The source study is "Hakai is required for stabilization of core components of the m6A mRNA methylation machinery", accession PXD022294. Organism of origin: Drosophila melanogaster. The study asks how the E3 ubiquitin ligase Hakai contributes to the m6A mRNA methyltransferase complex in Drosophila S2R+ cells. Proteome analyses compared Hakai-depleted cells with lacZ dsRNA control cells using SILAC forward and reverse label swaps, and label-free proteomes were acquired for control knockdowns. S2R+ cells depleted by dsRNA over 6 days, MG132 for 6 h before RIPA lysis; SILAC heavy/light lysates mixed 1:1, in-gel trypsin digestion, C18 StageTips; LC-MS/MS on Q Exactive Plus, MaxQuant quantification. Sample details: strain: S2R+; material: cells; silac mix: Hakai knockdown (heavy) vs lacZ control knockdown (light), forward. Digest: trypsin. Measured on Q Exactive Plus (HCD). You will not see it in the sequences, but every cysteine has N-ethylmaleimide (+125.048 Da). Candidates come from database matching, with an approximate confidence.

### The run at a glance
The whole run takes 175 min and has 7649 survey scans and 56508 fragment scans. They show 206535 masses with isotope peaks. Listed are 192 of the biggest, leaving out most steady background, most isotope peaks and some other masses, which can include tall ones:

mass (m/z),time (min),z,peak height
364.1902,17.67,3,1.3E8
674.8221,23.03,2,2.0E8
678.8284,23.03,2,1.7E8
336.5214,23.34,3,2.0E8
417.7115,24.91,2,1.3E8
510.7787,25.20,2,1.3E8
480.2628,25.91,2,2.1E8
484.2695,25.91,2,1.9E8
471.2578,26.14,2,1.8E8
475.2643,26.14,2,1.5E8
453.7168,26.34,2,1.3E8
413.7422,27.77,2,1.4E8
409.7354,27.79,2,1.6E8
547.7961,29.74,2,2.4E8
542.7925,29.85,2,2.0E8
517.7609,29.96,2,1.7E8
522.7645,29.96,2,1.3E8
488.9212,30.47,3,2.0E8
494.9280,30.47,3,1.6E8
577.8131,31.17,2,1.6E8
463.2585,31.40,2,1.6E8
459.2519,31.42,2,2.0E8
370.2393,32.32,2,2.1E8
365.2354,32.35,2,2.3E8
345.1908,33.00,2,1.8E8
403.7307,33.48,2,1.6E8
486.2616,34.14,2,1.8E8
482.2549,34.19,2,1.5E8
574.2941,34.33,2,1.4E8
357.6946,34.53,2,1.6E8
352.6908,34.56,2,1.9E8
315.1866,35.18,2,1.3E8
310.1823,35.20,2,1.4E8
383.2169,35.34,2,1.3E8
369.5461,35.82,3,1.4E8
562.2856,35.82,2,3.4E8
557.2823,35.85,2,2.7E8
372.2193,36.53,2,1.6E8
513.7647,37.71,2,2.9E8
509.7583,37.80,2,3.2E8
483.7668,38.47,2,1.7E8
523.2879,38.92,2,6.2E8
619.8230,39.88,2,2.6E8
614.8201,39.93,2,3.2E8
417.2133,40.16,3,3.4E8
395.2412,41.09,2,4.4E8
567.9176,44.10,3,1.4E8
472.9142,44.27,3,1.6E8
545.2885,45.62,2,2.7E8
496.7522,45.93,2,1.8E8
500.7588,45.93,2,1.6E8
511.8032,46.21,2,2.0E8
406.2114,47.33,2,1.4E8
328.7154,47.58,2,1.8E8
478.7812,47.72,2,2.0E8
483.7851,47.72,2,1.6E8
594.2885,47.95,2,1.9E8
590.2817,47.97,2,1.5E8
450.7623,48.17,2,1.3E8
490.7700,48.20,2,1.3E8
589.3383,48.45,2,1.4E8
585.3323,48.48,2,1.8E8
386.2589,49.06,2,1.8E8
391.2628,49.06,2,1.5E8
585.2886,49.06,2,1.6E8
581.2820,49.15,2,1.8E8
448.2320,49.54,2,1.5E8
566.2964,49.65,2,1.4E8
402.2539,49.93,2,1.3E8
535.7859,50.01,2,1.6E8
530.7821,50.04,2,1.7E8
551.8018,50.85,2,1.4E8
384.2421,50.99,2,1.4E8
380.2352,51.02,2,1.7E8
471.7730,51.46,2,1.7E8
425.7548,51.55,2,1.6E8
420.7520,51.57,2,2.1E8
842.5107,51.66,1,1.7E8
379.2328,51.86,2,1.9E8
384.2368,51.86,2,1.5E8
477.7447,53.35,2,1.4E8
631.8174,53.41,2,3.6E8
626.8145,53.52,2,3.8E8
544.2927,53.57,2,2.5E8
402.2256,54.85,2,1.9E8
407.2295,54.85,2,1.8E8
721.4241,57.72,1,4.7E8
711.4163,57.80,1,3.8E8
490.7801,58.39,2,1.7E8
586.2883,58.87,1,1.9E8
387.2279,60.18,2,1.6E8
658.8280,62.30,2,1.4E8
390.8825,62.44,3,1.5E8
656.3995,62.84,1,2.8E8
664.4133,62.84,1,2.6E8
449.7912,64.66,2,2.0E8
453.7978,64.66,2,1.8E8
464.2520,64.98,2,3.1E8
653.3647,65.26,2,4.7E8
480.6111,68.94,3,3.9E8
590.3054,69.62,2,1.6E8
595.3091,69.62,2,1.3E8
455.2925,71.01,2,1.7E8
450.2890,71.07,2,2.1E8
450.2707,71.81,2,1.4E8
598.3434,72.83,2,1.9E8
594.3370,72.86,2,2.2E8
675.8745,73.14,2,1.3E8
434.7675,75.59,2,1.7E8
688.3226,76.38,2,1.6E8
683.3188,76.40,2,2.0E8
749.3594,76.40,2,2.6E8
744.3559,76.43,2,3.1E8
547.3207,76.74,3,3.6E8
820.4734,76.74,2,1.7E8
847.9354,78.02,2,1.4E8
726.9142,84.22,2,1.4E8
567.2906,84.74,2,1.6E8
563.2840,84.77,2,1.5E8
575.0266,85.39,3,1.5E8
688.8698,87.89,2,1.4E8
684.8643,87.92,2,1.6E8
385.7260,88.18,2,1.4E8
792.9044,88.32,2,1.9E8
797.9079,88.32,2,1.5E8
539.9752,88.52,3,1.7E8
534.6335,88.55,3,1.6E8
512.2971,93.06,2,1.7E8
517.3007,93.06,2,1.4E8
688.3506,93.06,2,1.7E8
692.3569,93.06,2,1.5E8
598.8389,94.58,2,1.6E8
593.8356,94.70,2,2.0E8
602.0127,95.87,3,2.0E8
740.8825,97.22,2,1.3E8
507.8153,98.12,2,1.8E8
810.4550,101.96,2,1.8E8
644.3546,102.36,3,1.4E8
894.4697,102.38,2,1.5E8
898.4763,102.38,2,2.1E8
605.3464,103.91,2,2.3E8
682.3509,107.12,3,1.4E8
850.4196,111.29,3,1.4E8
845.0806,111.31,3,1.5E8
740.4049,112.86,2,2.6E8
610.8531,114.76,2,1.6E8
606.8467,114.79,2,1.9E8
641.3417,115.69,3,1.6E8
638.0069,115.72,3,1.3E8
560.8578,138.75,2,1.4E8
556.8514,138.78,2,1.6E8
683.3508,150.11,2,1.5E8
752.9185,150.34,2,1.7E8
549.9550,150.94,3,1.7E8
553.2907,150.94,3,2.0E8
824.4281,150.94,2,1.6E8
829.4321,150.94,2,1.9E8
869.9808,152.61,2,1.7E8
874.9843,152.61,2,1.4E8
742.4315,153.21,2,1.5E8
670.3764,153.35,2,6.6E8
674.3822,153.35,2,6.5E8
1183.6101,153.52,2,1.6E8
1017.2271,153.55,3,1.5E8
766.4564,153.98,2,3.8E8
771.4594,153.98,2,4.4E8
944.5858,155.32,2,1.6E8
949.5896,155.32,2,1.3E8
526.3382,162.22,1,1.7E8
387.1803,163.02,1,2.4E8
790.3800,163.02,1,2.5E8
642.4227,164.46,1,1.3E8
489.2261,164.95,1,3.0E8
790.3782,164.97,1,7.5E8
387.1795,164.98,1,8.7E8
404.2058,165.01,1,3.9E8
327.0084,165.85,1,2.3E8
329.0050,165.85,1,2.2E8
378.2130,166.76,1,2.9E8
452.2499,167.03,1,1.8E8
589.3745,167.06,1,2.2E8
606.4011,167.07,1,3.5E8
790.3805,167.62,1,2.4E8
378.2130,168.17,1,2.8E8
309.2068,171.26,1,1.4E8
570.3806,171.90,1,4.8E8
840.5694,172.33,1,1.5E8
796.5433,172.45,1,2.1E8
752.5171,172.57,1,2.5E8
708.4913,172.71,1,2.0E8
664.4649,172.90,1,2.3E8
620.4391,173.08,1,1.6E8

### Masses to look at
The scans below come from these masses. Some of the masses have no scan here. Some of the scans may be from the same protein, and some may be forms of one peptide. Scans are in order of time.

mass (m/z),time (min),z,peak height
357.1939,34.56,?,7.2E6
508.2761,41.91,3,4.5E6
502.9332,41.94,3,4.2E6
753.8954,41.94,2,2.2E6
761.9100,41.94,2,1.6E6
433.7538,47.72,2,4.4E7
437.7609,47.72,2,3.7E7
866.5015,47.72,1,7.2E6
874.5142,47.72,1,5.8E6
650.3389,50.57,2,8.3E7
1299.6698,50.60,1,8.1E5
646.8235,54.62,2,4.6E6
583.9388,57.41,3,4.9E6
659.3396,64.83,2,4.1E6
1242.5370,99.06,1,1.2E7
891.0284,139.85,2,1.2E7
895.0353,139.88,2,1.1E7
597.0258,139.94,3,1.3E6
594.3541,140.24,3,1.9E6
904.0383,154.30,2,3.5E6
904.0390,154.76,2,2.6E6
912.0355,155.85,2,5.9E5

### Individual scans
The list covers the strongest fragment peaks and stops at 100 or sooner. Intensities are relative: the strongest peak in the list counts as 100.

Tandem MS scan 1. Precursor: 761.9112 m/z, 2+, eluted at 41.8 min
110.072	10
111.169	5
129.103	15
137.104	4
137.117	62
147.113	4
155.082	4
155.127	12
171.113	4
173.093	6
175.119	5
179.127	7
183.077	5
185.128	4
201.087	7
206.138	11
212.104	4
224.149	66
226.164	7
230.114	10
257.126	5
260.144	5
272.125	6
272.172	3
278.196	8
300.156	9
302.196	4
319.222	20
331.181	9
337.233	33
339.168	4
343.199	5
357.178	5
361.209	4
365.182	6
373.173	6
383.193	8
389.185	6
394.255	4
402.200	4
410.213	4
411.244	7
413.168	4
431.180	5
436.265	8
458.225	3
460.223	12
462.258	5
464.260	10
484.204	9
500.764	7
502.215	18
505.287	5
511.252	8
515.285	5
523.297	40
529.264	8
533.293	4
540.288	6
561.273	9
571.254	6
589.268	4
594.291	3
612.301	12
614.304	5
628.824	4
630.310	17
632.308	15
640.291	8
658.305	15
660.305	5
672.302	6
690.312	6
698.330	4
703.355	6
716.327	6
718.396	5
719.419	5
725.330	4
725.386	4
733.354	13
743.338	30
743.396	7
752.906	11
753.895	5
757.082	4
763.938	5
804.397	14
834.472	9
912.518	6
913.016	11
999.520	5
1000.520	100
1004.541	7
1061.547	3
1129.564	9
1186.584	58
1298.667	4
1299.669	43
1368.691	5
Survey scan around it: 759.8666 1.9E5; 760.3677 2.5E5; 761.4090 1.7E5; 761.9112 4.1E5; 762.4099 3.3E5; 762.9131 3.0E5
Possible sequences:
1) SK(+8)IGEPVTYENAAK(+8) - almost certain
Fragment matches: 137.12 -> y1-H2O, 155.13 -> y1, 171.11 -> int. IG, 206.14 -> b2-H2O, 224.15 -> b2, 226.16 -> y2, 257.13 -> int. NAA, 300.16 -> int. IGE, 319.22 -> b3-H2O, 337.23 -> b3, 383.19 -> int. GEPV, 394.26 -> b4, 411.24 -> y4, 436.27 -> int. K(+8)IGE, 500.76 -> y9++, 505.29 -> b5-H2O, 523.30 -> b5, 540.29 -> y5, 703.36 -> y6, 718.40 -> y13++, 719.42 -> b7, 752.91 -> precursor-H2O++, 804.40 -> y7, 1000.52 -> y9, 1129.56 -> y10, 1186.58 -> y11, 1299.67 -> y12, 1368.69 -> b13

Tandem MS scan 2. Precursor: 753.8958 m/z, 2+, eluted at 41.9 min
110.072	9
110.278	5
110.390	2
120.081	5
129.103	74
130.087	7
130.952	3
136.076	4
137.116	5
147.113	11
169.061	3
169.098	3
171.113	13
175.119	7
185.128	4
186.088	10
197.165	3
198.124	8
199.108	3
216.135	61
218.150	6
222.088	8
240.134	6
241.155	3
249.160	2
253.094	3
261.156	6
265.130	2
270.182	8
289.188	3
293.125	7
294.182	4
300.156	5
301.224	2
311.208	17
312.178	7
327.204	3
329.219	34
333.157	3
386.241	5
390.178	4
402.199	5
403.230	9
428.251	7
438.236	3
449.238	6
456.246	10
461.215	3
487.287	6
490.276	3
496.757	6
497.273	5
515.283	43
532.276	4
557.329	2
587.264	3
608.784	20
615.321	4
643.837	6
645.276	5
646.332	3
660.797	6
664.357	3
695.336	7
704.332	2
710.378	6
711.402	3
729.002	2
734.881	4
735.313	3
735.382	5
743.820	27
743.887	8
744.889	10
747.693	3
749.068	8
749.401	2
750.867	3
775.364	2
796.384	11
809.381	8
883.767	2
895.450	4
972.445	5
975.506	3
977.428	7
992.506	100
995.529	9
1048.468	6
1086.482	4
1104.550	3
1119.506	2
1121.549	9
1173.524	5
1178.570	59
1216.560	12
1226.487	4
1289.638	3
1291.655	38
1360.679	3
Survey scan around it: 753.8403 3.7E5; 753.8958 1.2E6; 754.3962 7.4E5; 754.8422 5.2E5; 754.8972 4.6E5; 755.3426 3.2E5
Possible sequences:
1) SKIGEPVTYENAAK - almost certain
Fragment matches: 129.10 -> y1-H2O, 130.09 -> y1-NH3, 136.08 -> Imm-Y, 147.11 -> y1, 171.11 -> int. IG, 198.12 -> b2-H2O, 199.11 -> b2-NH3, 216.14 -> b2, 218.15 -> y2, 289.19 -> y3, 300.16 -> int. IGE, 301.22 -> a3, 311.21 -> b3-H2O, 329.22 -> b3, 386.24 -> b4, 390.18 -> y7-NH3++, 403.23 -> y4, 428.25 -> int. KIGE, 487.29 -> a5, 496.76 -> y9++, 497.27 -> b5-H2O, 515.28 -> b5, 532.28 -> y5, 646.33 -> y12++, 695.34 -> y6, 710.38 -> y13++, 711.40 -> b7, 744.89 -> precursor-H2O++, 796.38 -> y7, 895.45 -> y8, 992.51 -> y9, 1104.55 -> b10, 1121.55 -> y10, 1178.57 -> y11, 1289.64 -> b12, 1291.66 -> y12, 1360.68 -> b13
Likely interfering peptide: ANFSNYSSWHHR [z=2] - 175.12 -> y1, 186.09 -> b2, 312.18 -> y2, 333.16 -> b3, 449.24 -> y3, 809.38 -> y6, 972.45 -> y7, 1086.48 -> y8, 1173.52 -> y9

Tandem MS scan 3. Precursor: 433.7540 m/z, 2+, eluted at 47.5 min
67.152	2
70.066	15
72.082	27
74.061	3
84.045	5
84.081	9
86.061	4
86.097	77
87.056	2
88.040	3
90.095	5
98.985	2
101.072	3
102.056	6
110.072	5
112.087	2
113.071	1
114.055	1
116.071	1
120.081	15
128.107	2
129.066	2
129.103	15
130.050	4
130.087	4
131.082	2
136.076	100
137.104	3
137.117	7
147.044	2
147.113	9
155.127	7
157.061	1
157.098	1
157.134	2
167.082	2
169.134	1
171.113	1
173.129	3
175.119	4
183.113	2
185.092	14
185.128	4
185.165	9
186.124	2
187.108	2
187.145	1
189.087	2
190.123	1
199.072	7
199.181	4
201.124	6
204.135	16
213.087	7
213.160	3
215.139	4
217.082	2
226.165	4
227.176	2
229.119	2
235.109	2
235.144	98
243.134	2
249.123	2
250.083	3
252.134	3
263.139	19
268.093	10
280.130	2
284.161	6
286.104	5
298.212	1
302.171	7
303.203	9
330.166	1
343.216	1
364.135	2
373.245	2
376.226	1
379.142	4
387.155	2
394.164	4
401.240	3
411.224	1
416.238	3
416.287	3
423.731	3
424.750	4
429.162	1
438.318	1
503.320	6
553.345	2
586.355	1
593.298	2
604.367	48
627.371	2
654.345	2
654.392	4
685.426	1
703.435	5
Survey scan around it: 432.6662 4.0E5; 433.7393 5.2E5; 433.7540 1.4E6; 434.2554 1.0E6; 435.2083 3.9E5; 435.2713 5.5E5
Possible sequences:
1) YVTSLVGK - almost certain
Fragment matches: 72.08 -> Imm-V, 74.06 -> Imm-T, 84.08 -> Imm-K-NH3, 86.10 -> Imm-L/I, 129.10 -> y1-H2O, 130.09 -> y1-NH3, 136.08 -> Imm-Y, 147.11 -> y1, 157.10 -> int. VG, 173.13 -> int. VT-CO, 183.11 -> int. VT-H2O, 185.17 -> int. LV-CO, 186.12 -> y2-H2O, 187.11 -> y2-NH3, 189.09 -> int. TS, 201.12 -> int. VT, 204.14 -> y2, 213.16 -> int. LV, 235.14 -> a2, 263.14 -> b2, 284.16 -> int. TSL-H2O, 302.17 -> int. TSL, 303.20 -> y3, 343.22 -> y7-H2O++, 401.24 -> int. VTSL, 416.29 -> y4, 424.75 -> precursor-H2O++, 503.32 -> y5, 586.36 -> y6-H2O, 604.37 -> y6, 685.43 -> y7-H2O, 703.44 -> y7

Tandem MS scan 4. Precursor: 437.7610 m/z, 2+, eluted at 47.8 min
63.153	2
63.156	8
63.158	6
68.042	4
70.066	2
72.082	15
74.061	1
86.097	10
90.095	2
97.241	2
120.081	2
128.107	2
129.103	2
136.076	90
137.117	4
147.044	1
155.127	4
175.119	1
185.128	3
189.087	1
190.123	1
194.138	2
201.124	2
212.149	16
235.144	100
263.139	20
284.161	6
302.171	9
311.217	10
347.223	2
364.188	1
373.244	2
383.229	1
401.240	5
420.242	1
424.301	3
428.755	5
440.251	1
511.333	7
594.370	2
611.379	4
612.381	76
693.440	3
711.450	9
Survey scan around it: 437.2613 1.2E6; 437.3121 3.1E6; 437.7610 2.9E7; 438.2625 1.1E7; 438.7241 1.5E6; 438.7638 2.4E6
Compared with scan 3, this peptide measures about 8.01 Da heavier. Shared peaks include that scan's b2. Shifted by that mass: that scan's y1 to 155.13, y2 to 212.15, y3 to 311.22, y4 to 424.30, y5 to 511.33.
Possible sequences:
1) YVTSLVGK(+8) - almost certain
Fragment matches: 72.08 -> Imm-V, 74.06 -> Imm-T, 86.10 -> Imm-L/I, 136.08 -> Imm-Y, 137.12 -> y1-H2O, 155.13 -> y1, 189.09 -> int. TS, 194.14 -> y2-H2O, 201.12 -> int. VT, 212.15 -> y2, 235.14 -> a2, 263.14 -> b2, 284.16 -> int. TSL-H2O, 302.17 -> int. TSL, 311.22 -> y3, 347.22 -> y7-H2O++, 364.19 -> b3, 401.24 -> int. VTSL, 424.30 -> y4, 428.76 -> precursor-H2O++, 511.33 -> y5, 594.37 -> y6-H2O, 612.38 -> y6, 693.44 -> y7-H2O, 711.45 -> y7

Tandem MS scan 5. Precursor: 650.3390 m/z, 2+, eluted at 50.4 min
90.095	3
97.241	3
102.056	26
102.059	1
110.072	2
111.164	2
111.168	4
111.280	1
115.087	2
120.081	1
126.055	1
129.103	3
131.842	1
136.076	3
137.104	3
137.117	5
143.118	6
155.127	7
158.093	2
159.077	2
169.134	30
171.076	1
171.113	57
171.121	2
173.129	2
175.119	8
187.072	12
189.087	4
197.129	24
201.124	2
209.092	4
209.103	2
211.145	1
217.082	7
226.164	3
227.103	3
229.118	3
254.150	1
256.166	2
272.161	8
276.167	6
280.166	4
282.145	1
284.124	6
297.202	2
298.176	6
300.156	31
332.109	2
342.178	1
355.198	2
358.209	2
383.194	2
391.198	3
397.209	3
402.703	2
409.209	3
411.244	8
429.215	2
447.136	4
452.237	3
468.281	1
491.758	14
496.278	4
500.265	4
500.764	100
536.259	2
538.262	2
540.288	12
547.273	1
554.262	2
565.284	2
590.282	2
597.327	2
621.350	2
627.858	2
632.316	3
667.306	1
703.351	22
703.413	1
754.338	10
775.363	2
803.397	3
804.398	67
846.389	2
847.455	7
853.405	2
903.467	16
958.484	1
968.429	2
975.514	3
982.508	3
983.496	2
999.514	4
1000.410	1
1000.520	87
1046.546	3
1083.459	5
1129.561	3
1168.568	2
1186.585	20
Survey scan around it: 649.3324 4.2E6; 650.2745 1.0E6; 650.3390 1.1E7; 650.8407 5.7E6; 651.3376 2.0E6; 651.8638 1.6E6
Compared with scan 1, the neutral mass is about 223.14 Da lighter. The peaks in common include scan 1's y4, y5, y6, y7, y9, y9++, y10 and y11. Shifted by that mass: that scan's b4 to 171.11 (b2 here), b5 to 300.16 (b3 here), b7 to 496.28 (b5 here).
Possible sequences:
1) IGEPVTYENAAK(+8) - almost certain
Fragment matches: 102.06 -> Imm-E, 136.08 -> Imm-Y, 137.12 -> y1-H2O, 143.12 -> a2, 155.13 -> y1, 159.08 -> int. GE-CO, 169.13 -> int. PV-CO, 171.11 -> b2, 173.13 -> int. VT-CO, 187.07 -> int. GE, 197.13 -> int. PV, 201.12 -> int. VT, 209.09 -> int. EP-H2O, 226.16 -> y2, 227.10 -> int. EP, 272.16 -> a3, 280.17 -> int. PVT-H2O, 282.15 -> b3-H2O, 284.12 -> int. GEP, 297.20 -> y3, 298.18 -> int. PVT, 300.16 -> b3, 383.19 -> int. GEPV, 397.21 -> b4, 402.70 -> y7++, 411.24 -> y4, 452.24 -> y8++, 468.28 -> a5, 491.76 -> y9-H2O++, 496.28 -> b5, 500.76 -> y9++, 540.29 -> y5, 565.28 -> y10++, 590.28 -> int. PVTYE, 597.33 -> b6, 703.35 -> y6, 804.40 -> y7, 903.47 -> y8, 982.51 -> y9-H2O, 983.50 -> y9-NH3, 1000.52 -> y9, 1129.56 -> y10, 1168.57 -> y11-H2O, 1186.59 -> y11

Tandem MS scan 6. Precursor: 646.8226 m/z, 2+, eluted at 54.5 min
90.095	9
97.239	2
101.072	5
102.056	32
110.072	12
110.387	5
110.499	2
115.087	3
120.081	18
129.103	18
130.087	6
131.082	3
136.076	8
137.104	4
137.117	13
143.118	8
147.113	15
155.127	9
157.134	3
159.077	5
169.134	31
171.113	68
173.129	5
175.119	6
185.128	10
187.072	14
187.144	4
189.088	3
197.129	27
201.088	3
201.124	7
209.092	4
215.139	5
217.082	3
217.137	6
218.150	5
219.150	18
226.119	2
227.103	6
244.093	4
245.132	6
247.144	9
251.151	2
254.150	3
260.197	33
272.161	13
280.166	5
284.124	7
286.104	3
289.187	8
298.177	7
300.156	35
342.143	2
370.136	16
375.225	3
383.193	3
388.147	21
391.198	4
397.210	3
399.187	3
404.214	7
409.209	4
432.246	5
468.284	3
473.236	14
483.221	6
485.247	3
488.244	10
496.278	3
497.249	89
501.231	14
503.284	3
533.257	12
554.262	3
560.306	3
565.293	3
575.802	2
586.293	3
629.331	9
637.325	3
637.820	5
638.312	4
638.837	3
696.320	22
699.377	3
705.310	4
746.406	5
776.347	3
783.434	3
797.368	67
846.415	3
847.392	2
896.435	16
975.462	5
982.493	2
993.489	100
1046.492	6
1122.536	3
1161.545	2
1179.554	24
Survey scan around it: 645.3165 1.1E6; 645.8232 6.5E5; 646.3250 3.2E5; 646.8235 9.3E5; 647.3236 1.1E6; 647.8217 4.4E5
Against scan 5, the neutral mass is about 7.03 Da lighter. The peaks in common include scan 5's b2, b3, b4 and b5. Shifted by that mass, divided by the ion's charge: that scan's y4 to 404.21, y5 to 533.26, y6 to 696.32, y7 to 797.37, y7++ to 399.19.
Possible sequences:
1) IGEPVTYEN(deam)AAK - almost certain
Fragment matches: 102.06 -> Imm-E, 129.10 -> y1-H2O, 130.09 -> y1-NH3, 136.08 -> Imm-Y, 143.12 -> a2, 147.11 -> y1, 159.08 -> int. GE-CO, 169.13 -> int. PV-CO, 171.11 -> b2, 187.07 -> int. GE, 197.13 -> int. PV, 201.12 -> y2-NH3, 209.09 -> int. EP-H2O, 218.15 -> y2, 227.10 -> int. EP, 272.16 -> a3, 280.17 -> int. PVT-H2O, 284.12 -> int. GEP, 289.19 -> y3, 298.18 -> int. PVT, 300.16 -> b3, 383.19 -> int. GEPV, 397.21 -> b4, 399.19 -> y7++, 404.21 -> y4, 468.28 -> a5, 488.24 -> y9-H2O++, 496.28 -> b5, 497.25 -> y9++, 533.26 -> y5, 637.82 -> precursor-H2O++, 638.31 -> precursor-NH3++, 696.32 -> y6, 705.31 -> int. PVTYEN(deam), 797.37 -> y7, 896.44 -> y8, 993.49 -> y9, 1122.54 -> y10, 1161.55 -> y11-H2O, 1179.55 -> y11

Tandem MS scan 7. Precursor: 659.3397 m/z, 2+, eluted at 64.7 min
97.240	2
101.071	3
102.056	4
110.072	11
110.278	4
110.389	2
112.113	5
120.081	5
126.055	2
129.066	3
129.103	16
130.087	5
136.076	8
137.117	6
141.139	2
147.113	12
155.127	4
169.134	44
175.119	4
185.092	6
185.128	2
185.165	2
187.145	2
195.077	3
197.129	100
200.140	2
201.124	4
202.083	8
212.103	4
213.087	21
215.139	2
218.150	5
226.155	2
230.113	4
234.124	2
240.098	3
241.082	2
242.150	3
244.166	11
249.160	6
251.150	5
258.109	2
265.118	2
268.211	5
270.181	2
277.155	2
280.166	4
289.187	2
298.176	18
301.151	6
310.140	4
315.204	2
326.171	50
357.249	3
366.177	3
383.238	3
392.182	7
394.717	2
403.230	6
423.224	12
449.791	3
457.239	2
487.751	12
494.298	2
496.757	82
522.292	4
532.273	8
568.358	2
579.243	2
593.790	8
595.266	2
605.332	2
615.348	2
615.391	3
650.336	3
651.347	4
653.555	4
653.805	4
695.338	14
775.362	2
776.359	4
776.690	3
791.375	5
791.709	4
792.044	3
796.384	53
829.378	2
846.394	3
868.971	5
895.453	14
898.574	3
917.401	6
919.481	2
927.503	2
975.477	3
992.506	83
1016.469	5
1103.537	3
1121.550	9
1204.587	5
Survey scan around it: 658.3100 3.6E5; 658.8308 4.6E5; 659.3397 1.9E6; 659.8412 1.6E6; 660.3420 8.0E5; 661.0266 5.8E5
Relative to scan 6, the neutral mass is about 25.03 Da heavier. Shared peaks include that scan's y1, y2 and y3.
Possible sequences:
1) (+26)-IGEPVTYENAAK - more likely than not
Fragment matches: 102.06 -> Imm-E, 112.11 -> a1, 129.10 -> y1-H2O, 130.09 -> y1-NH3, 136.08 -> Imm-Y, 147.11 -> y1, 169.13 -> a2, 197.13 -> b2, 200.14 -> y2-H2O, 201.12 -> y2-NH3, 218.15 -> y2, 265.12 -> int. TY, 289.19 -> y3, 298.18 -> a3, 326.17 -> b3, 403.23 -> y4, 423.22 -> b4, 487.75 -> y9-H2O++, 494.30 -> a5, 496.76 -> y9++, 522.29 -> b5, 532.27 -> y5, 605.33 -> b6-H2O, 650.34 -> precursor-H2O++, 695.34 -> y6, 796.38 -> y7, 895.45 -> y8, 975.48 -> y9-NH3, 992.51 -> y9, 1103.54 -> y10-H2O, 1121.55 -> y10

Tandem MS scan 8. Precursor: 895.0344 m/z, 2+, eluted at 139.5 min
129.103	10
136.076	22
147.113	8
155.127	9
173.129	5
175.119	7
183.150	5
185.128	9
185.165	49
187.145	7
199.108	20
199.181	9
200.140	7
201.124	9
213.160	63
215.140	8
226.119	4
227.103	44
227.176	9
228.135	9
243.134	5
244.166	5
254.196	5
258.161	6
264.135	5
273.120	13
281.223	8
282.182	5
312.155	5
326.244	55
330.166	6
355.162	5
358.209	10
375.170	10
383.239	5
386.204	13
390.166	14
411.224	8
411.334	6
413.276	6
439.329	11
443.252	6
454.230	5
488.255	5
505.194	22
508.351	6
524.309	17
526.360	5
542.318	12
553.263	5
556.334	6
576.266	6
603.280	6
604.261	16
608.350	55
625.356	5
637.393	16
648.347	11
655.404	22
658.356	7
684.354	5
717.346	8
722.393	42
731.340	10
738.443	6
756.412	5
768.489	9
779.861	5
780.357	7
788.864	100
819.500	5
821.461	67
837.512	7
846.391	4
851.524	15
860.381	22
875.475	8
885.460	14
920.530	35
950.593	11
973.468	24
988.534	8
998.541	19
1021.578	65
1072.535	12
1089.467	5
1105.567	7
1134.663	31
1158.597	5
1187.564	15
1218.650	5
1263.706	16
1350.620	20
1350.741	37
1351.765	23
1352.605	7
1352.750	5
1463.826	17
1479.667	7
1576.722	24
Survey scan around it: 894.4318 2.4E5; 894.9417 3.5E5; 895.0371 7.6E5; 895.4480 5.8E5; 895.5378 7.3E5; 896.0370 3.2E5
Possible sequences:
1) VLIISELTVVNPGAEVK(+8) - almost certain
Fragment matches: 155.13 -> y1, 173.13 -> int. IS-CO, 185.17 -> a2, 187.15 -> int. LT-CO, 199.18 -> int. LI-CO, 201.12 -> int. IS, 213.16 -> b2, 215.14 -> int. LT, 226.12 -> int. PGA, 227.18 -> int. LI, 243.13 -> int. EL, 254.20 -> y2, 312.16 -> int. ISE-H2O, 326.24 -> b3, 330.17 -> int. ISE, 355.16 -> int. PGAE, 383.24 -> y3, 411.33 -> a4, 413.28 -> int. LTVV, 439.33 -> b4, 443.25 -> int. IISE, 454.23 -> int. PGAEV, 508.35 -> b5-H2O, 526.36 -> b5, 608.35 -> y6, 637.39 -> b6-H2O, 655.40 -> b6, 722.39 -> y7, 768.49 -> b7, 821.46 -> y8, 851.52 -> b8-H2O, 920.53 -> y9, 950.59 -> b9-H2O, 1021.58 -> y10, 1134.66 -> y11, 1263.71 -> y12, 1350.74 -> y13, 1463.83 -> y14

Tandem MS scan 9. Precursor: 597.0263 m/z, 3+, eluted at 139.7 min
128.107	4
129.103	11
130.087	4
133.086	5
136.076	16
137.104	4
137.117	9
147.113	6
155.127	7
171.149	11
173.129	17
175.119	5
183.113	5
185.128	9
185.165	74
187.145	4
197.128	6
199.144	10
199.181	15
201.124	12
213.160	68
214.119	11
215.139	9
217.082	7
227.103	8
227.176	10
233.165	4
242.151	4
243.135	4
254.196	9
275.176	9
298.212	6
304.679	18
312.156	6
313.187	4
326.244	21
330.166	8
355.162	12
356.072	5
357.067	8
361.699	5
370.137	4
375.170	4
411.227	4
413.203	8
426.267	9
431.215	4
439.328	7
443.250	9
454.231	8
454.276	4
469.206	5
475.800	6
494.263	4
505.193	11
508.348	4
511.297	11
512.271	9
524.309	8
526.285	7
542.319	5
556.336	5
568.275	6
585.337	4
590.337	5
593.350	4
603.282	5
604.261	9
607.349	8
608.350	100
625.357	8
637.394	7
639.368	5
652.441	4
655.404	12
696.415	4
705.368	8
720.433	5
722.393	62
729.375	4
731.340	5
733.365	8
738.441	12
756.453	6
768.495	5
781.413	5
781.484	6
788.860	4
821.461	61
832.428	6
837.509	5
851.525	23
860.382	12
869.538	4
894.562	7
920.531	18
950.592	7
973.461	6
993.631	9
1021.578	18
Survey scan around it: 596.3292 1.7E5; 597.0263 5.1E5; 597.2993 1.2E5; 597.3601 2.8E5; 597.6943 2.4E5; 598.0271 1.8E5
The same neutral mass as scan 8, at another charge and at about the same time. Recurring here: scan 8's b7, y1, y2, y6, y7, y8, y9 and y10.
Possible sequences:
1) VLIISELTVVNPGAEVK(+8) - almost certain
Fragment matches: 137.12 -> y1-H2O, 155.13 -> y1, 171.15 -> int. VV-CO, 173.13 -> int. IS-CO, 183.11 -> int. IS-H2O, 185.17 -> a2, 187.15 -> int. LT-CO, 197.13 -> int. LT-H2O, 199.14 -> int. VV, 199.18 -> int. LI-CO, 201.12 -> int. IS, 213.16 -> b2, 214.12 -> int. VN, 215.14 -> int. LT, 217.08 -> int. SE, 227.18 -> int. LI, 243.14 -> int. EL, 254.20 -> y2, 304.68 -> y6++, 312.16 -> int. ISE-H2O, 313.19 -> int. VVN, 326.24 -> b3, 330.17 -> int. ISE, 355.16 -> int. PGAE, 361.70 -> y7++, 431.22 -> int. SELT, 439.33 -> b4, 443.25 -> int. IISE, 454.23 -> int. PGAEV, 454.28 -> y4, 508.35 -> b5-H2O, 511.30 -> y5, 590.34 -> y6-H2O, 608.35 -> y6, 637.39 -> b6-H2O, 655.40 -> b6, 705.37 -> y7-NH3, 722.39 -> y7, 768.50 -> b7, 821.46 -> y8, 851.53 -> b8-H2O, 869.54 -> b8, 920.53 -> y9, 950.59 -> b9-H2O, 1021.58 -> y10

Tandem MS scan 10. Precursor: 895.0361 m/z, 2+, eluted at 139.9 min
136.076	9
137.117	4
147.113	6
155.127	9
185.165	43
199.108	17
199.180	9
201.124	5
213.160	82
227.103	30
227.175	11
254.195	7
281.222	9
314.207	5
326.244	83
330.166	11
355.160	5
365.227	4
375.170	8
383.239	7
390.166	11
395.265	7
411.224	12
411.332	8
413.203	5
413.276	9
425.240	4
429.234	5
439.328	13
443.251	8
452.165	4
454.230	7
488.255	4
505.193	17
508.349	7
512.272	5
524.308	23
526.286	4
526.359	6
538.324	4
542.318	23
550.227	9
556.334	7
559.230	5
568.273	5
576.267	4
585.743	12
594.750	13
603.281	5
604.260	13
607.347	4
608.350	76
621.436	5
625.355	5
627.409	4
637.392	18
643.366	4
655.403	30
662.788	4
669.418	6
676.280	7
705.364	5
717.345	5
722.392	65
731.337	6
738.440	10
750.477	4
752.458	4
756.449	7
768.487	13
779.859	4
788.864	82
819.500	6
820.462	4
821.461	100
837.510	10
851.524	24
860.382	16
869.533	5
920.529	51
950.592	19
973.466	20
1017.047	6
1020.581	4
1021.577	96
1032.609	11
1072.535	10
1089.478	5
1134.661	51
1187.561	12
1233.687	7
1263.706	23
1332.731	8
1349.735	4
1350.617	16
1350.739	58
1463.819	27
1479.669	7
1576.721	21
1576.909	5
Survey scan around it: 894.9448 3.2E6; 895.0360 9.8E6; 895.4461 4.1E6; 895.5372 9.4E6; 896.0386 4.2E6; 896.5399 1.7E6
Same neutral mass as scan 9, in a different charge state and at about the same time. Recurring here: that scan's b8, y1, y2, y6, y7, y8, y9 and y10.
Possible sequences:
1) VLIISELTVVNPGAEVK(+8) - almost certain
Fragment matches: 137.12 -> y1-H2O, 155.13 -> y1, 185.17 -> a2, 199.18 -> int. LI-CO, 201.12 -> int. IS, 213.16 -> b2, 227.18 -> int. LI, 254.20 -> y2, 314.21 -> int. IIS, 326.24 -> b3, 330.17 -> int. ISE, 355.16 -> int. PGAE, 365.23 -> y3-H2O, 383.24 -> y3, 411.33 -> a4, 413.28 -> int. LTVV, 439.33 -> b4, 443.25 -> int. IISE, 454.23 -> int. PGAEV, 508.35 -> b5-H2O, 526.36 -> b5, 608.35 -> y6, 627.41 -> a6, 637.39 -> b6-H2O, 655.40 -> b6, 705.36 -> y7-NH3, 722.39 -> y7, 750.48 -> b7-H2O, 768.49 -> b7, 821.46 -> y8, 851.52 -> b8-H2O, 869.53 -> b8, 920.53 -> y9, 950.59 -> b9-H2O, 1021.58 -> y10, 1134.66 -> y11, 1263.71 -> y12, 1332.73 -> y13-H2O, 1350.74 -> y13, 1463.82 -> y14, 1576.91 -> y15

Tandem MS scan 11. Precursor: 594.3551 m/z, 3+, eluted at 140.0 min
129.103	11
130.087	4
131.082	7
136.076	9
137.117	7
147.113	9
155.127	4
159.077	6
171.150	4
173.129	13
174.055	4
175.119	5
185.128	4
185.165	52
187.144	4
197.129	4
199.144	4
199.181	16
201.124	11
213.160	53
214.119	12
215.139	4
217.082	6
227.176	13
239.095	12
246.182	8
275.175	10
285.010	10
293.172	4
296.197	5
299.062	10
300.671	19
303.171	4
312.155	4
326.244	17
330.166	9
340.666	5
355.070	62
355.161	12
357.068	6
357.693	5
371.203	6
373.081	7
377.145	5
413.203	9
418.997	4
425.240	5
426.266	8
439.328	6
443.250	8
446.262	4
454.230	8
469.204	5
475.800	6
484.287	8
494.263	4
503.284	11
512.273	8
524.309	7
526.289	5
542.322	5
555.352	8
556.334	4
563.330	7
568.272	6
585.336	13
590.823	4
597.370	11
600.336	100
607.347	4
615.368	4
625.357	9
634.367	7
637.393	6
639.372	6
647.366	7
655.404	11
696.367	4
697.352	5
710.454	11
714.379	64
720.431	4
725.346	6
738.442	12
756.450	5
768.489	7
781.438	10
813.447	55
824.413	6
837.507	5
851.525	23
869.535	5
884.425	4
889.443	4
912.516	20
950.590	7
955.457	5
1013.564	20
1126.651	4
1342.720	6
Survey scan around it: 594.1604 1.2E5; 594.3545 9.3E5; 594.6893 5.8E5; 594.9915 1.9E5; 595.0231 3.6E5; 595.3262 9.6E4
Relative to scan 8, this peptide measures about 8.01 Da lighter. Recurring here: scan 8's b2, b3, b4, b6 and b7. Shifted by that mass: scan 8's y1 to 147.11, y2 to 246.18, y6 to 600.34, y7 to 714.38, y8 to 813.45.
Possible sequences:
1) VLIISELTVVNPGAEVK - almost certain
Fragment matches: 129.10 -> y1-H2O, 130.09 -> y1-NH3, 147.11 -> y1, 171.15 -> int. VV-CO, 173.13 -> int. IS-CO, 185.17 -> a2, 187.14 -> int. LT-CO, 197.13 -> int. LT-H2O, 199.14 -> int. VV, 199.18 -> int. LI-CO, 201.12 -> int. IS, 213.16 -> b2, 214.12 -> int. VN, 215.14 -> int. LT, 217.08 -> int. SE, 227.18 -> int. LI, 246.18 -> y2, 300.67 -> y6++, 312.16 -> int. ISE-H2O, 326.24 -> b3, 330.17 -> int. ISE, 355.16 -> int. PGAE, 357.69 -> y7++, 439.33 -> b4, 443.25 -> int. IISE, 446.26 -> y4, 454.23 -> int. PGAEV, 503.28 -> y5, 600.34 -> y6, 637.39 -> b6-H2O, 655.40 -> b6, 696.37 -> y7-H2O, 697.35 -> y7-NH3, 714.38 -> y7, 768.49 -> b7, 813.45 -> y8, 851.53 -> b8-H2O, 869.54 -> b8, 912.52 -> y9, 950.59 -> b9-H2O, 1013.56 -> y10, 1126.65 -> y11, 1342.72 -> y13

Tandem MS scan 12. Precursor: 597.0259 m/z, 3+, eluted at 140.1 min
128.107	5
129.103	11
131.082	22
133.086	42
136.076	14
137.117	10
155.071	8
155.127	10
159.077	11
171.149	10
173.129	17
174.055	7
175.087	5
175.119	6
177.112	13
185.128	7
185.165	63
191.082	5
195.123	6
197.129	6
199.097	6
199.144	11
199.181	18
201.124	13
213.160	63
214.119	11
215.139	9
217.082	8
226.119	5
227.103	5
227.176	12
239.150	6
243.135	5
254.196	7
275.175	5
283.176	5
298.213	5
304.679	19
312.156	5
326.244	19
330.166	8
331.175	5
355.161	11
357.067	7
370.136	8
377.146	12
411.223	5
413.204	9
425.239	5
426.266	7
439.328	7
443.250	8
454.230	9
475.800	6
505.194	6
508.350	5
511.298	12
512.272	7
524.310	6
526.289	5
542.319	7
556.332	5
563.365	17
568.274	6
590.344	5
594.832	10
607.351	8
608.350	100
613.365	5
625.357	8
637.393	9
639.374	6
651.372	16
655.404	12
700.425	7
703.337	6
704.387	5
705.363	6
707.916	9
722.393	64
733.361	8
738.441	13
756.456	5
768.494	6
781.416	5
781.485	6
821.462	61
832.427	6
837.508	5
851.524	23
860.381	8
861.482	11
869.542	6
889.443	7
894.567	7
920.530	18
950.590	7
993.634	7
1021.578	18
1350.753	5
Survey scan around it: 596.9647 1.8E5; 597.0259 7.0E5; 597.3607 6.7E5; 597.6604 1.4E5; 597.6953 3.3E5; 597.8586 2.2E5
Same precursor as scan 9 and at about the same time. The peaks in common include scan 9's y2, y5, y6, y6++, y7, y8, y9 and y10.
Possible sequences:
1) VLIISELTVVNPGAEVK(+8) - almost certain
Fragment matches: 137.12 -> y1-H2O, 155.13 -> y1, 171.15 -> int. VV-CO, 173.13 -> int. IS-CO, 185.17 -> a2, 197.13 -> int. LT-H2O, 199.14 -> int. VV, 199.18 -> int. LI-CO, 201.12 -> int. IS, 213.16 -> b2, 214.12 -> int. VN, 215.14 -> int. LT, 217.08 -> int. SE, 226.12 -> int. PGA, 227.18 -> int. LI, 243.14 -> int. EL, 254.20 -> y2, 304.68 -> y6++, 312.16 -> int. ISE-H2O, 326.24 -> b3, 330.17 -> int. ISE, 355.16 -> int. PGAE, 439.33 -> b4, 443.25 -> int. IISE, 454.23 -> int. PGAEV, 508.35 -> b5-H2O, 511.30 -> y5, 590.34 -> y6-H2O, 608.35 -> y6, 637.39 -> b6-H2O, 655.40 -> b6, 704.39 -> y7-H2O, 705.36 -> y7-NH3, 722.39 -> y7, 768.49 -> b7, 821.46 -> y8, 851.52 -> b8-H2O, 869.54 -> b8, 920.53 -> y9, 950.59 -> b9-H2O, 1021.58 -> y10

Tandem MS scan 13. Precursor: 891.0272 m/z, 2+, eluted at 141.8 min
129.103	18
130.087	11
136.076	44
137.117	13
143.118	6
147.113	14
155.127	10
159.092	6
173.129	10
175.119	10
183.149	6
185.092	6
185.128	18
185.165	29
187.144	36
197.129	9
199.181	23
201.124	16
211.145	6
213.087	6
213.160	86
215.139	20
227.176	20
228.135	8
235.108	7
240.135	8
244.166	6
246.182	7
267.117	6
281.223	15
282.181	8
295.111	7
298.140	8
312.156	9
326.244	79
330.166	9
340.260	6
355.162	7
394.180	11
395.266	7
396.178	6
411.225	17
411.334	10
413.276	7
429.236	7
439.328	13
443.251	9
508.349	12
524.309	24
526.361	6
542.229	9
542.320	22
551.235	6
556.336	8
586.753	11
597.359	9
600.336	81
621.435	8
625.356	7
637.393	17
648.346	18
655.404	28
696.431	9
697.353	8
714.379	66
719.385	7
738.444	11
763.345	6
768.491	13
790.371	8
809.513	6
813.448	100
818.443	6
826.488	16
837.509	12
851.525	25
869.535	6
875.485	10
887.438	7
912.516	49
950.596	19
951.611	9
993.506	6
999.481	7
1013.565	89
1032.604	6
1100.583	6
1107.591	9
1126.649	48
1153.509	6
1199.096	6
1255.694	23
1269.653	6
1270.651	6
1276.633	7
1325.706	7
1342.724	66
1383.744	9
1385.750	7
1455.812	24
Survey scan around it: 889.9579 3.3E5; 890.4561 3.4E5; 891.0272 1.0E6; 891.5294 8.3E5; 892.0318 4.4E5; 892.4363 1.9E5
Same neutral mass as scan 11, in a different charge state, but 2 min later. Shared peaks include scan 11's y2, y6, y7, y8, y9, y10, y11 and y13.
Possible sequences:
1) VLIISELTVVNPGAEVK - almost certain
Fragment matches: 129.10 -> y1-H2O, 130.09 -> y1-NH3, 147.11 -> y1, 173.13 -> int. IS-CO, 185.17 -> a2, 187.14 -> int. LT-CO, 197.13 -> int. LT-H2O, 199.18 -> int. LI-CO, 201.12 -> int. IS, 213.16 -> b2, 215.14 -> int. LT, 227.18 -> int. LI, 246.18 -> y2, 312.16 -> int. ISE-H2O, 326.24 -> b3, 330.17 -> int. ISE, 340.26 -> int. LII, 355.16 -> int. PGAE, 411.33 -> a4, 413.28 -> int. LTVV, 429.24 -> y4-NH3, 439.33 -> b4, 443.25 -> int. IISE, 508.35 -> b5-H2O, 526.36 -> b5, 600.34 -> y6, 637.39 -> b6-H2O, 655.40 -> b6, 697.35 -> y7-NH3, 714.38 -> y7, 768.49 -> b7, 813.45 -> y8, 851.53 -> b8-H2O, 869.54 -> b8, 912.52 -> y9, 950.60 -> b9-H2O, 1013.57 -> y10, 1126.65 -> y11, 1255.69 -> y12, 1325.71 -> y13-NH3, 1342.72 -> y13, 1455.81 -> y14

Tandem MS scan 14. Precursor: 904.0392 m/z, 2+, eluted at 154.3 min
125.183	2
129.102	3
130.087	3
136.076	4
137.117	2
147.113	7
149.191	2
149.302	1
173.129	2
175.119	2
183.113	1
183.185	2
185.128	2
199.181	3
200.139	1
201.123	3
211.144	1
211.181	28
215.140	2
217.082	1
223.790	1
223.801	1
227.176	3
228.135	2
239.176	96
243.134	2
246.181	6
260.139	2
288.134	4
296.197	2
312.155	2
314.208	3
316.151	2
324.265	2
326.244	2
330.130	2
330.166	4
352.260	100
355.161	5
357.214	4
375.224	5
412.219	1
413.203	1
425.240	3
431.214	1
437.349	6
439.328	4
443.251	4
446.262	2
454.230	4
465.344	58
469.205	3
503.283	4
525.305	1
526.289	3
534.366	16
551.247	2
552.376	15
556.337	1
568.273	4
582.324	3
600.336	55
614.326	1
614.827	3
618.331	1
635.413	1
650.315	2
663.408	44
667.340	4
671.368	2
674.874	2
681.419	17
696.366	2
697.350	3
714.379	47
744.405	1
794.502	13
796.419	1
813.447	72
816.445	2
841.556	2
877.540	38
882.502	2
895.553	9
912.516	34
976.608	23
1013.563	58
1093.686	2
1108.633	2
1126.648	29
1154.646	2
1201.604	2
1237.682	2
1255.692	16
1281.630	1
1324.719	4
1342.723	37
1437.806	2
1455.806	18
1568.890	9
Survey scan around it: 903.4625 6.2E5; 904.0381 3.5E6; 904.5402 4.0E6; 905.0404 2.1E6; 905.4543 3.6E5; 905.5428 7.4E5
Relative to scan 11, the neutral mass is about 26.02 Da heavier. Recurring here: that scan's y5, y6, y7, y8, y9, y10, y11 and y13. Shifted by that mass: scan 11's b2 to 239.18, b3 to 352.26, b4 to 465.34, b6 to 681.42, b7 to 794.50.
Possible sequences:
1) (+26)-VLIISELTVVNPGAEVK - highly likely
Fragment matches: 129.10 -> y1-H2O, 130.09 -> y1-NH3, 147.11 -> y1, 173.13 -> int. IS-CO, 183.11 -> int. IS-H2O, 199.18 -> int. LI-CO, 201.12 -> int. IS, 211.18 -> a2, 215.14 -> int. LT, 217.08 -> int. SE, 227.18 -> int. LI, 239.18 -> b2, 243.13 -> int. EL, 246.18 -> y2, 296.20 -> int. IIS-H2O, 312.16 -> int. ISE-H2O, 314.21 -> int. IIS, 324.27 -> a3, 330.17 -> int. ISE, 352.26 -> b3, 355.16 -> int. PGAE, 357.21 -> y3-H2O, 375.22 -> y3, 431.21 -> int. SELT, 437.35 -> a4, 443.25 -> int. IISE, 446.26 -> y4, 454.23 -> int. PGAEV, 465.34 -> b4, 503.28 -> y5, 534.37 -> b5-H2O, 552.38 -> b5, 582.32 -> y6-H2O, 600.34 -> y6, 663.41 -> b6-H2O, 681.42 -> b6, 696.37 -> y7-H2O, 697.35 -> y7-NH3, 714.38 -> y7, 794.50 -> b7, 796.42 -> y8-NH3, 813.45 -> y8, 877.54 -> b8-H2O, 895.55 -> b8, 912.52 -> y9, 976.61 -> b9-H2O, 1013.56 -> y10, 1093.69 -> b10, 1108.63 -> y11-H2O, 1126.65 -> y11, 1237.68 -> y12-H2O, 1255.69 -> y12, 1324.72 -> y13-H2O, 1342.72 -> y13, 1437.81 -> y14-H2O, 1455.81 -> y14, 1568.89 -> y15

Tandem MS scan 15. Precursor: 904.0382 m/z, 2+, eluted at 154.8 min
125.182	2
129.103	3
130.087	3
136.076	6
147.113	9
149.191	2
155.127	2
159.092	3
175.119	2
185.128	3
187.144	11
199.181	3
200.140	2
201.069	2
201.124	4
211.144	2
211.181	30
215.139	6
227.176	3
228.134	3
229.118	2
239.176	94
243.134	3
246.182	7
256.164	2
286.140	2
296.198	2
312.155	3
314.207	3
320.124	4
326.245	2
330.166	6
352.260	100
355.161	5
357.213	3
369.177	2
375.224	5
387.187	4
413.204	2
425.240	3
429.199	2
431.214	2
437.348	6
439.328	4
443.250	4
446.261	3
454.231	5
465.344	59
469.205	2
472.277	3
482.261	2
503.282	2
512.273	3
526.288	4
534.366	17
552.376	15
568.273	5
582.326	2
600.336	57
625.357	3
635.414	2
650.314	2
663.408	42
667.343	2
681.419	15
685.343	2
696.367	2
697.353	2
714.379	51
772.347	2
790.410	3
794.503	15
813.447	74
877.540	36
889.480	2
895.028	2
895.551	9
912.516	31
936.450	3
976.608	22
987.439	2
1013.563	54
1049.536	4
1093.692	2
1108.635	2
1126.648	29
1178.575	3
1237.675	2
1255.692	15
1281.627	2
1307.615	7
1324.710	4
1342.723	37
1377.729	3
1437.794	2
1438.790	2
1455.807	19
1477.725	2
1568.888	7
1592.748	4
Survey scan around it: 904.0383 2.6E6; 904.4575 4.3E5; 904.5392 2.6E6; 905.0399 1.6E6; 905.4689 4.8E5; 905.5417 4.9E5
Same precursor as scan 14 and at about the same time. Recurring here: scan 14's y8, y9, y10, y11, y12, y13, y14 and y15.
Possible sequences:
1) (+26)-VLIISELTVVNPGAEVK - highly likely
Fragment matches: 129.10 -> y1-H2O, 130.09 -> y1-NH3, 147.11 -> y1, 187.14 -> int. LT-CO, 199.18 -> int. LI-CO, 201.12 -> int. IS, 211.18 -> a2, 215.14 -> int. LT, 227.18 -> int. LI, 229.12 -> int. EV, 239.18 -> b2, 243.13 -> int. EL, 246.18 -> y2, 296.20 -> int. IIS-H2O, 312.16 -> int. ISE-H2O, 314.21 -> int. IIS, 330.17 -> int. ISE, 352.26 -> b3, 355.16 -> int. PGAE, 357.21 -> y3-H2O, 375.22 -> y3, 431.21 -> int. SELT, 437.35 -> a4, 443.25 -> int. IISE, 446.26 -> y4, 454.23 -> int. PGAEV, 465.34 -> b4, 503.28 -> y5, 534.37 -> b5-H2O, 552.38 -> b5, 582.33 -> y6-H2O, 600.34 -> y6, 663.41 -> b6-H2O, 681.42 -> b6, 696.37 -> y7-H2O, 697.35 -> y7-NH3, 714.38 -> y7, 794.50 -> b7, 813.45 -> y8, 877.54 -> b8-H2O, 895.03 -> precursor-H2O++, 895.55 -> b8, 912.52 -> y9, 976.61 -> b9-H2O, 1013.56 -> y10, 1093.69 -> b10, 1108.64 -> y11-H2O, 1126.65 -> y11, 1237.68 -> y12-H2O, 1255.69 -> y12, 1324.71 -> y13-H2O, 1342.72 -> y13, 1437.79 -> y14-H2O, 1438.79 -> y14-NH3, 1455.81 -> y14, 1568.89 -> y15

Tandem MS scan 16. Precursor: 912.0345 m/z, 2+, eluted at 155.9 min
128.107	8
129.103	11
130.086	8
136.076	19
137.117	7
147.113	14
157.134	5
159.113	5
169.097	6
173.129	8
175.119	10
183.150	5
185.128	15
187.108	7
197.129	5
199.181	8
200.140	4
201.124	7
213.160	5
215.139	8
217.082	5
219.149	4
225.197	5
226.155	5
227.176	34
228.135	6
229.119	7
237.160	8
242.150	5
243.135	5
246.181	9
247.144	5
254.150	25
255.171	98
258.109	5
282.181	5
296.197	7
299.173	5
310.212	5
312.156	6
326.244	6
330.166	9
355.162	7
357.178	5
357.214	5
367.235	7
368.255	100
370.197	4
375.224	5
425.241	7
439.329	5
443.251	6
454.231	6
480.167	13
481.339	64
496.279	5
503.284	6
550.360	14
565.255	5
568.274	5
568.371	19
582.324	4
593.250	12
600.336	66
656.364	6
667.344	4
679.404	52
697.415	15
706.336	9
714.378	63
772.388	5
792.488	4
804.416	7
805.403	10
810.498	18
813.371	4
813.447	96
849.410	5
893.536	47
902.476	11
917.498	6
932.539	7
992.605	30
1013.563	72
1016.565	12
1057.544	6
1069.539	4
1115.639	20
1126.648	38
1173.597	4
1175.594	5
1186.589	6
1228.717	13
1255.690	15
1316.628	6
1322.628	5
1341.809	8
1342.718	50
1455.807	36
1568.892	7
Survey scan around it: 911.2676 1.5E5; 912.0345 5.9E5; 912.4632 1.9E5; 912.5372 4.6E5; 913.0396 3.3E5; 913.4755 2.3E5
Relative to scan 11, the neutral mass is about 42.01 Da heavier. Recurring here: that scan's y2, y5, y6, y7, y8, y10, y11 and y13. Shifted by that mass: scan 11's b2 to 255.17, b3 to 368.26, b4 to 481.34, b6 to 697.42, b7 to 810.50.
Possible sequences:
1) (ac)-VLIISELTVVNPGAEVK - more likely than not
Fragment matches: 129.10 -> y1-H2O, 130.09 -> y1-NH3, 147.11 -> y1, 173.13 -> int. IS-CO, 197.13 -> int. LT-H2O, 201.12 -> int. IS, 215.14 -> int. LT, 217.08 -> int. SE, 227.18 -> a2, 229.12 -> int. EV, 237.16 -> b2-H2O, 243.14 -> int. EL, 246.18 -> y2, 255.17 -> b2, 258.11 -> int. GAE, 312.16 -> int. ISE-H2O, 330.17 -> int. ISE, 355.16 -> int. PGAE, 357.18 -> int. GAEV, 357.21 -> y3-H2O, 368.26 -> b3, 375.22 -> y3, 443.25 -> int. IISE, 454.23 -> int. PGAEV, 481.34 -> b4, 503.28 -> y5, 550.36 -> b5-H2O, 568.37 -> b5, 582.32 -> y6-H2O, 600.34 -> y6, 679.40 -> b6-H2O, 697.42 -> b6, 714.38 -> y7, 792.49 -> b7-H2O, 810.50 -> b7, 813.45 -> y8, 893.54 -> b8-H2O, 992.61 -> b9-H2O, 1013.56 -> y10, 1126.65 -> y11, 1255.69 -> y12, 1342.72 -> y13, 1455.81 -> y14, 1568.89 -> y15

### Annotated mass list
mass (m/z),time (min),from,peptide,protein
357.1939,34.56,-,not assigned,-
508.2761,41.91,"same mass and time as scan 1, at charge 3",SK(+8)IGEPVTYENAAK(+8),RPA1
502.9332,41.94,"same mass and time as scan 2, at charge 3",SKIGEPVTYENAAK,RPA1
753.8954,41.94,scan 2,SKIGEPVTYENAAK,RPA1
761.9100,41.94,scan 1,SK(+8)IGEPVTYENAAK(+8),RPA1
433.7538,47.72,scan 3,YVTSLVGK,RPA1
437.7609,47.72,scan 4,YVTSLVGK(+8),RPA1
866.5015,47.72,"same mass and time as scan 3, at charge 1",YVTSLVGK,RPA1
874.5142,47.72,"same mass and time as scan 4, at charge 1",YVTSLVGK(+8),RPA1
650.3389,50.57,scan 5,IGEPVTYENAAK(+8),RPA1
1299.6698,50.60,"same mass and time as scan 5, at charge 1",IGEPVTYENAAK(+8),RPA1
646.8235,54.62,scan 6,IGEPVTYEN(deam)AAK,RPA1
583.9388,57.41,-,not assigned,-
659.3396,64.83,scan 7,(+26)-IGEPVTYENAAK (uncertain),"RPA1, if the peptide is right"
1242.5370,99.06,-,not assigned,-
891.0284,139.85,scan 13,VLIISELTVVNPGAEVK,RPA1
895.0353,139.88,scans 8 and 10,VLIISELTVVNPGAEVK(+8),RPA1
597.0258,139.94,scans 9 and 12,VLIISELTVVNPGAEVK(+8),RPA1
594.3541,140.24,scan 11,VLIISELTVVNPGAEVK,RPA1
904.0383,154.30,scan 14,(+26)-VLIISELTVVNPGAEVK,RPA1
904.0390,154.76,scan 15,(+26)-VLIISELTVVNPGAEVK,RPA1
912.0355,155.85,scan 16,(ac)-VLIISELTVVNPGAEVK (uncertain),"RPA1, if the peptide is right"

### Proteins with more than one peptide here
- Scans 1, 2, 3, 4, 5, 6, 8, 9, 10, 11, 12, 13, 14 and 15: 4 peptides of Replication protein A 70 kDa DNA-binding subunit (RPA1, Q24492). These scans cover residues 82-89 and 96-126 of its 603 residues. Scans 7 and 16 may belong here too.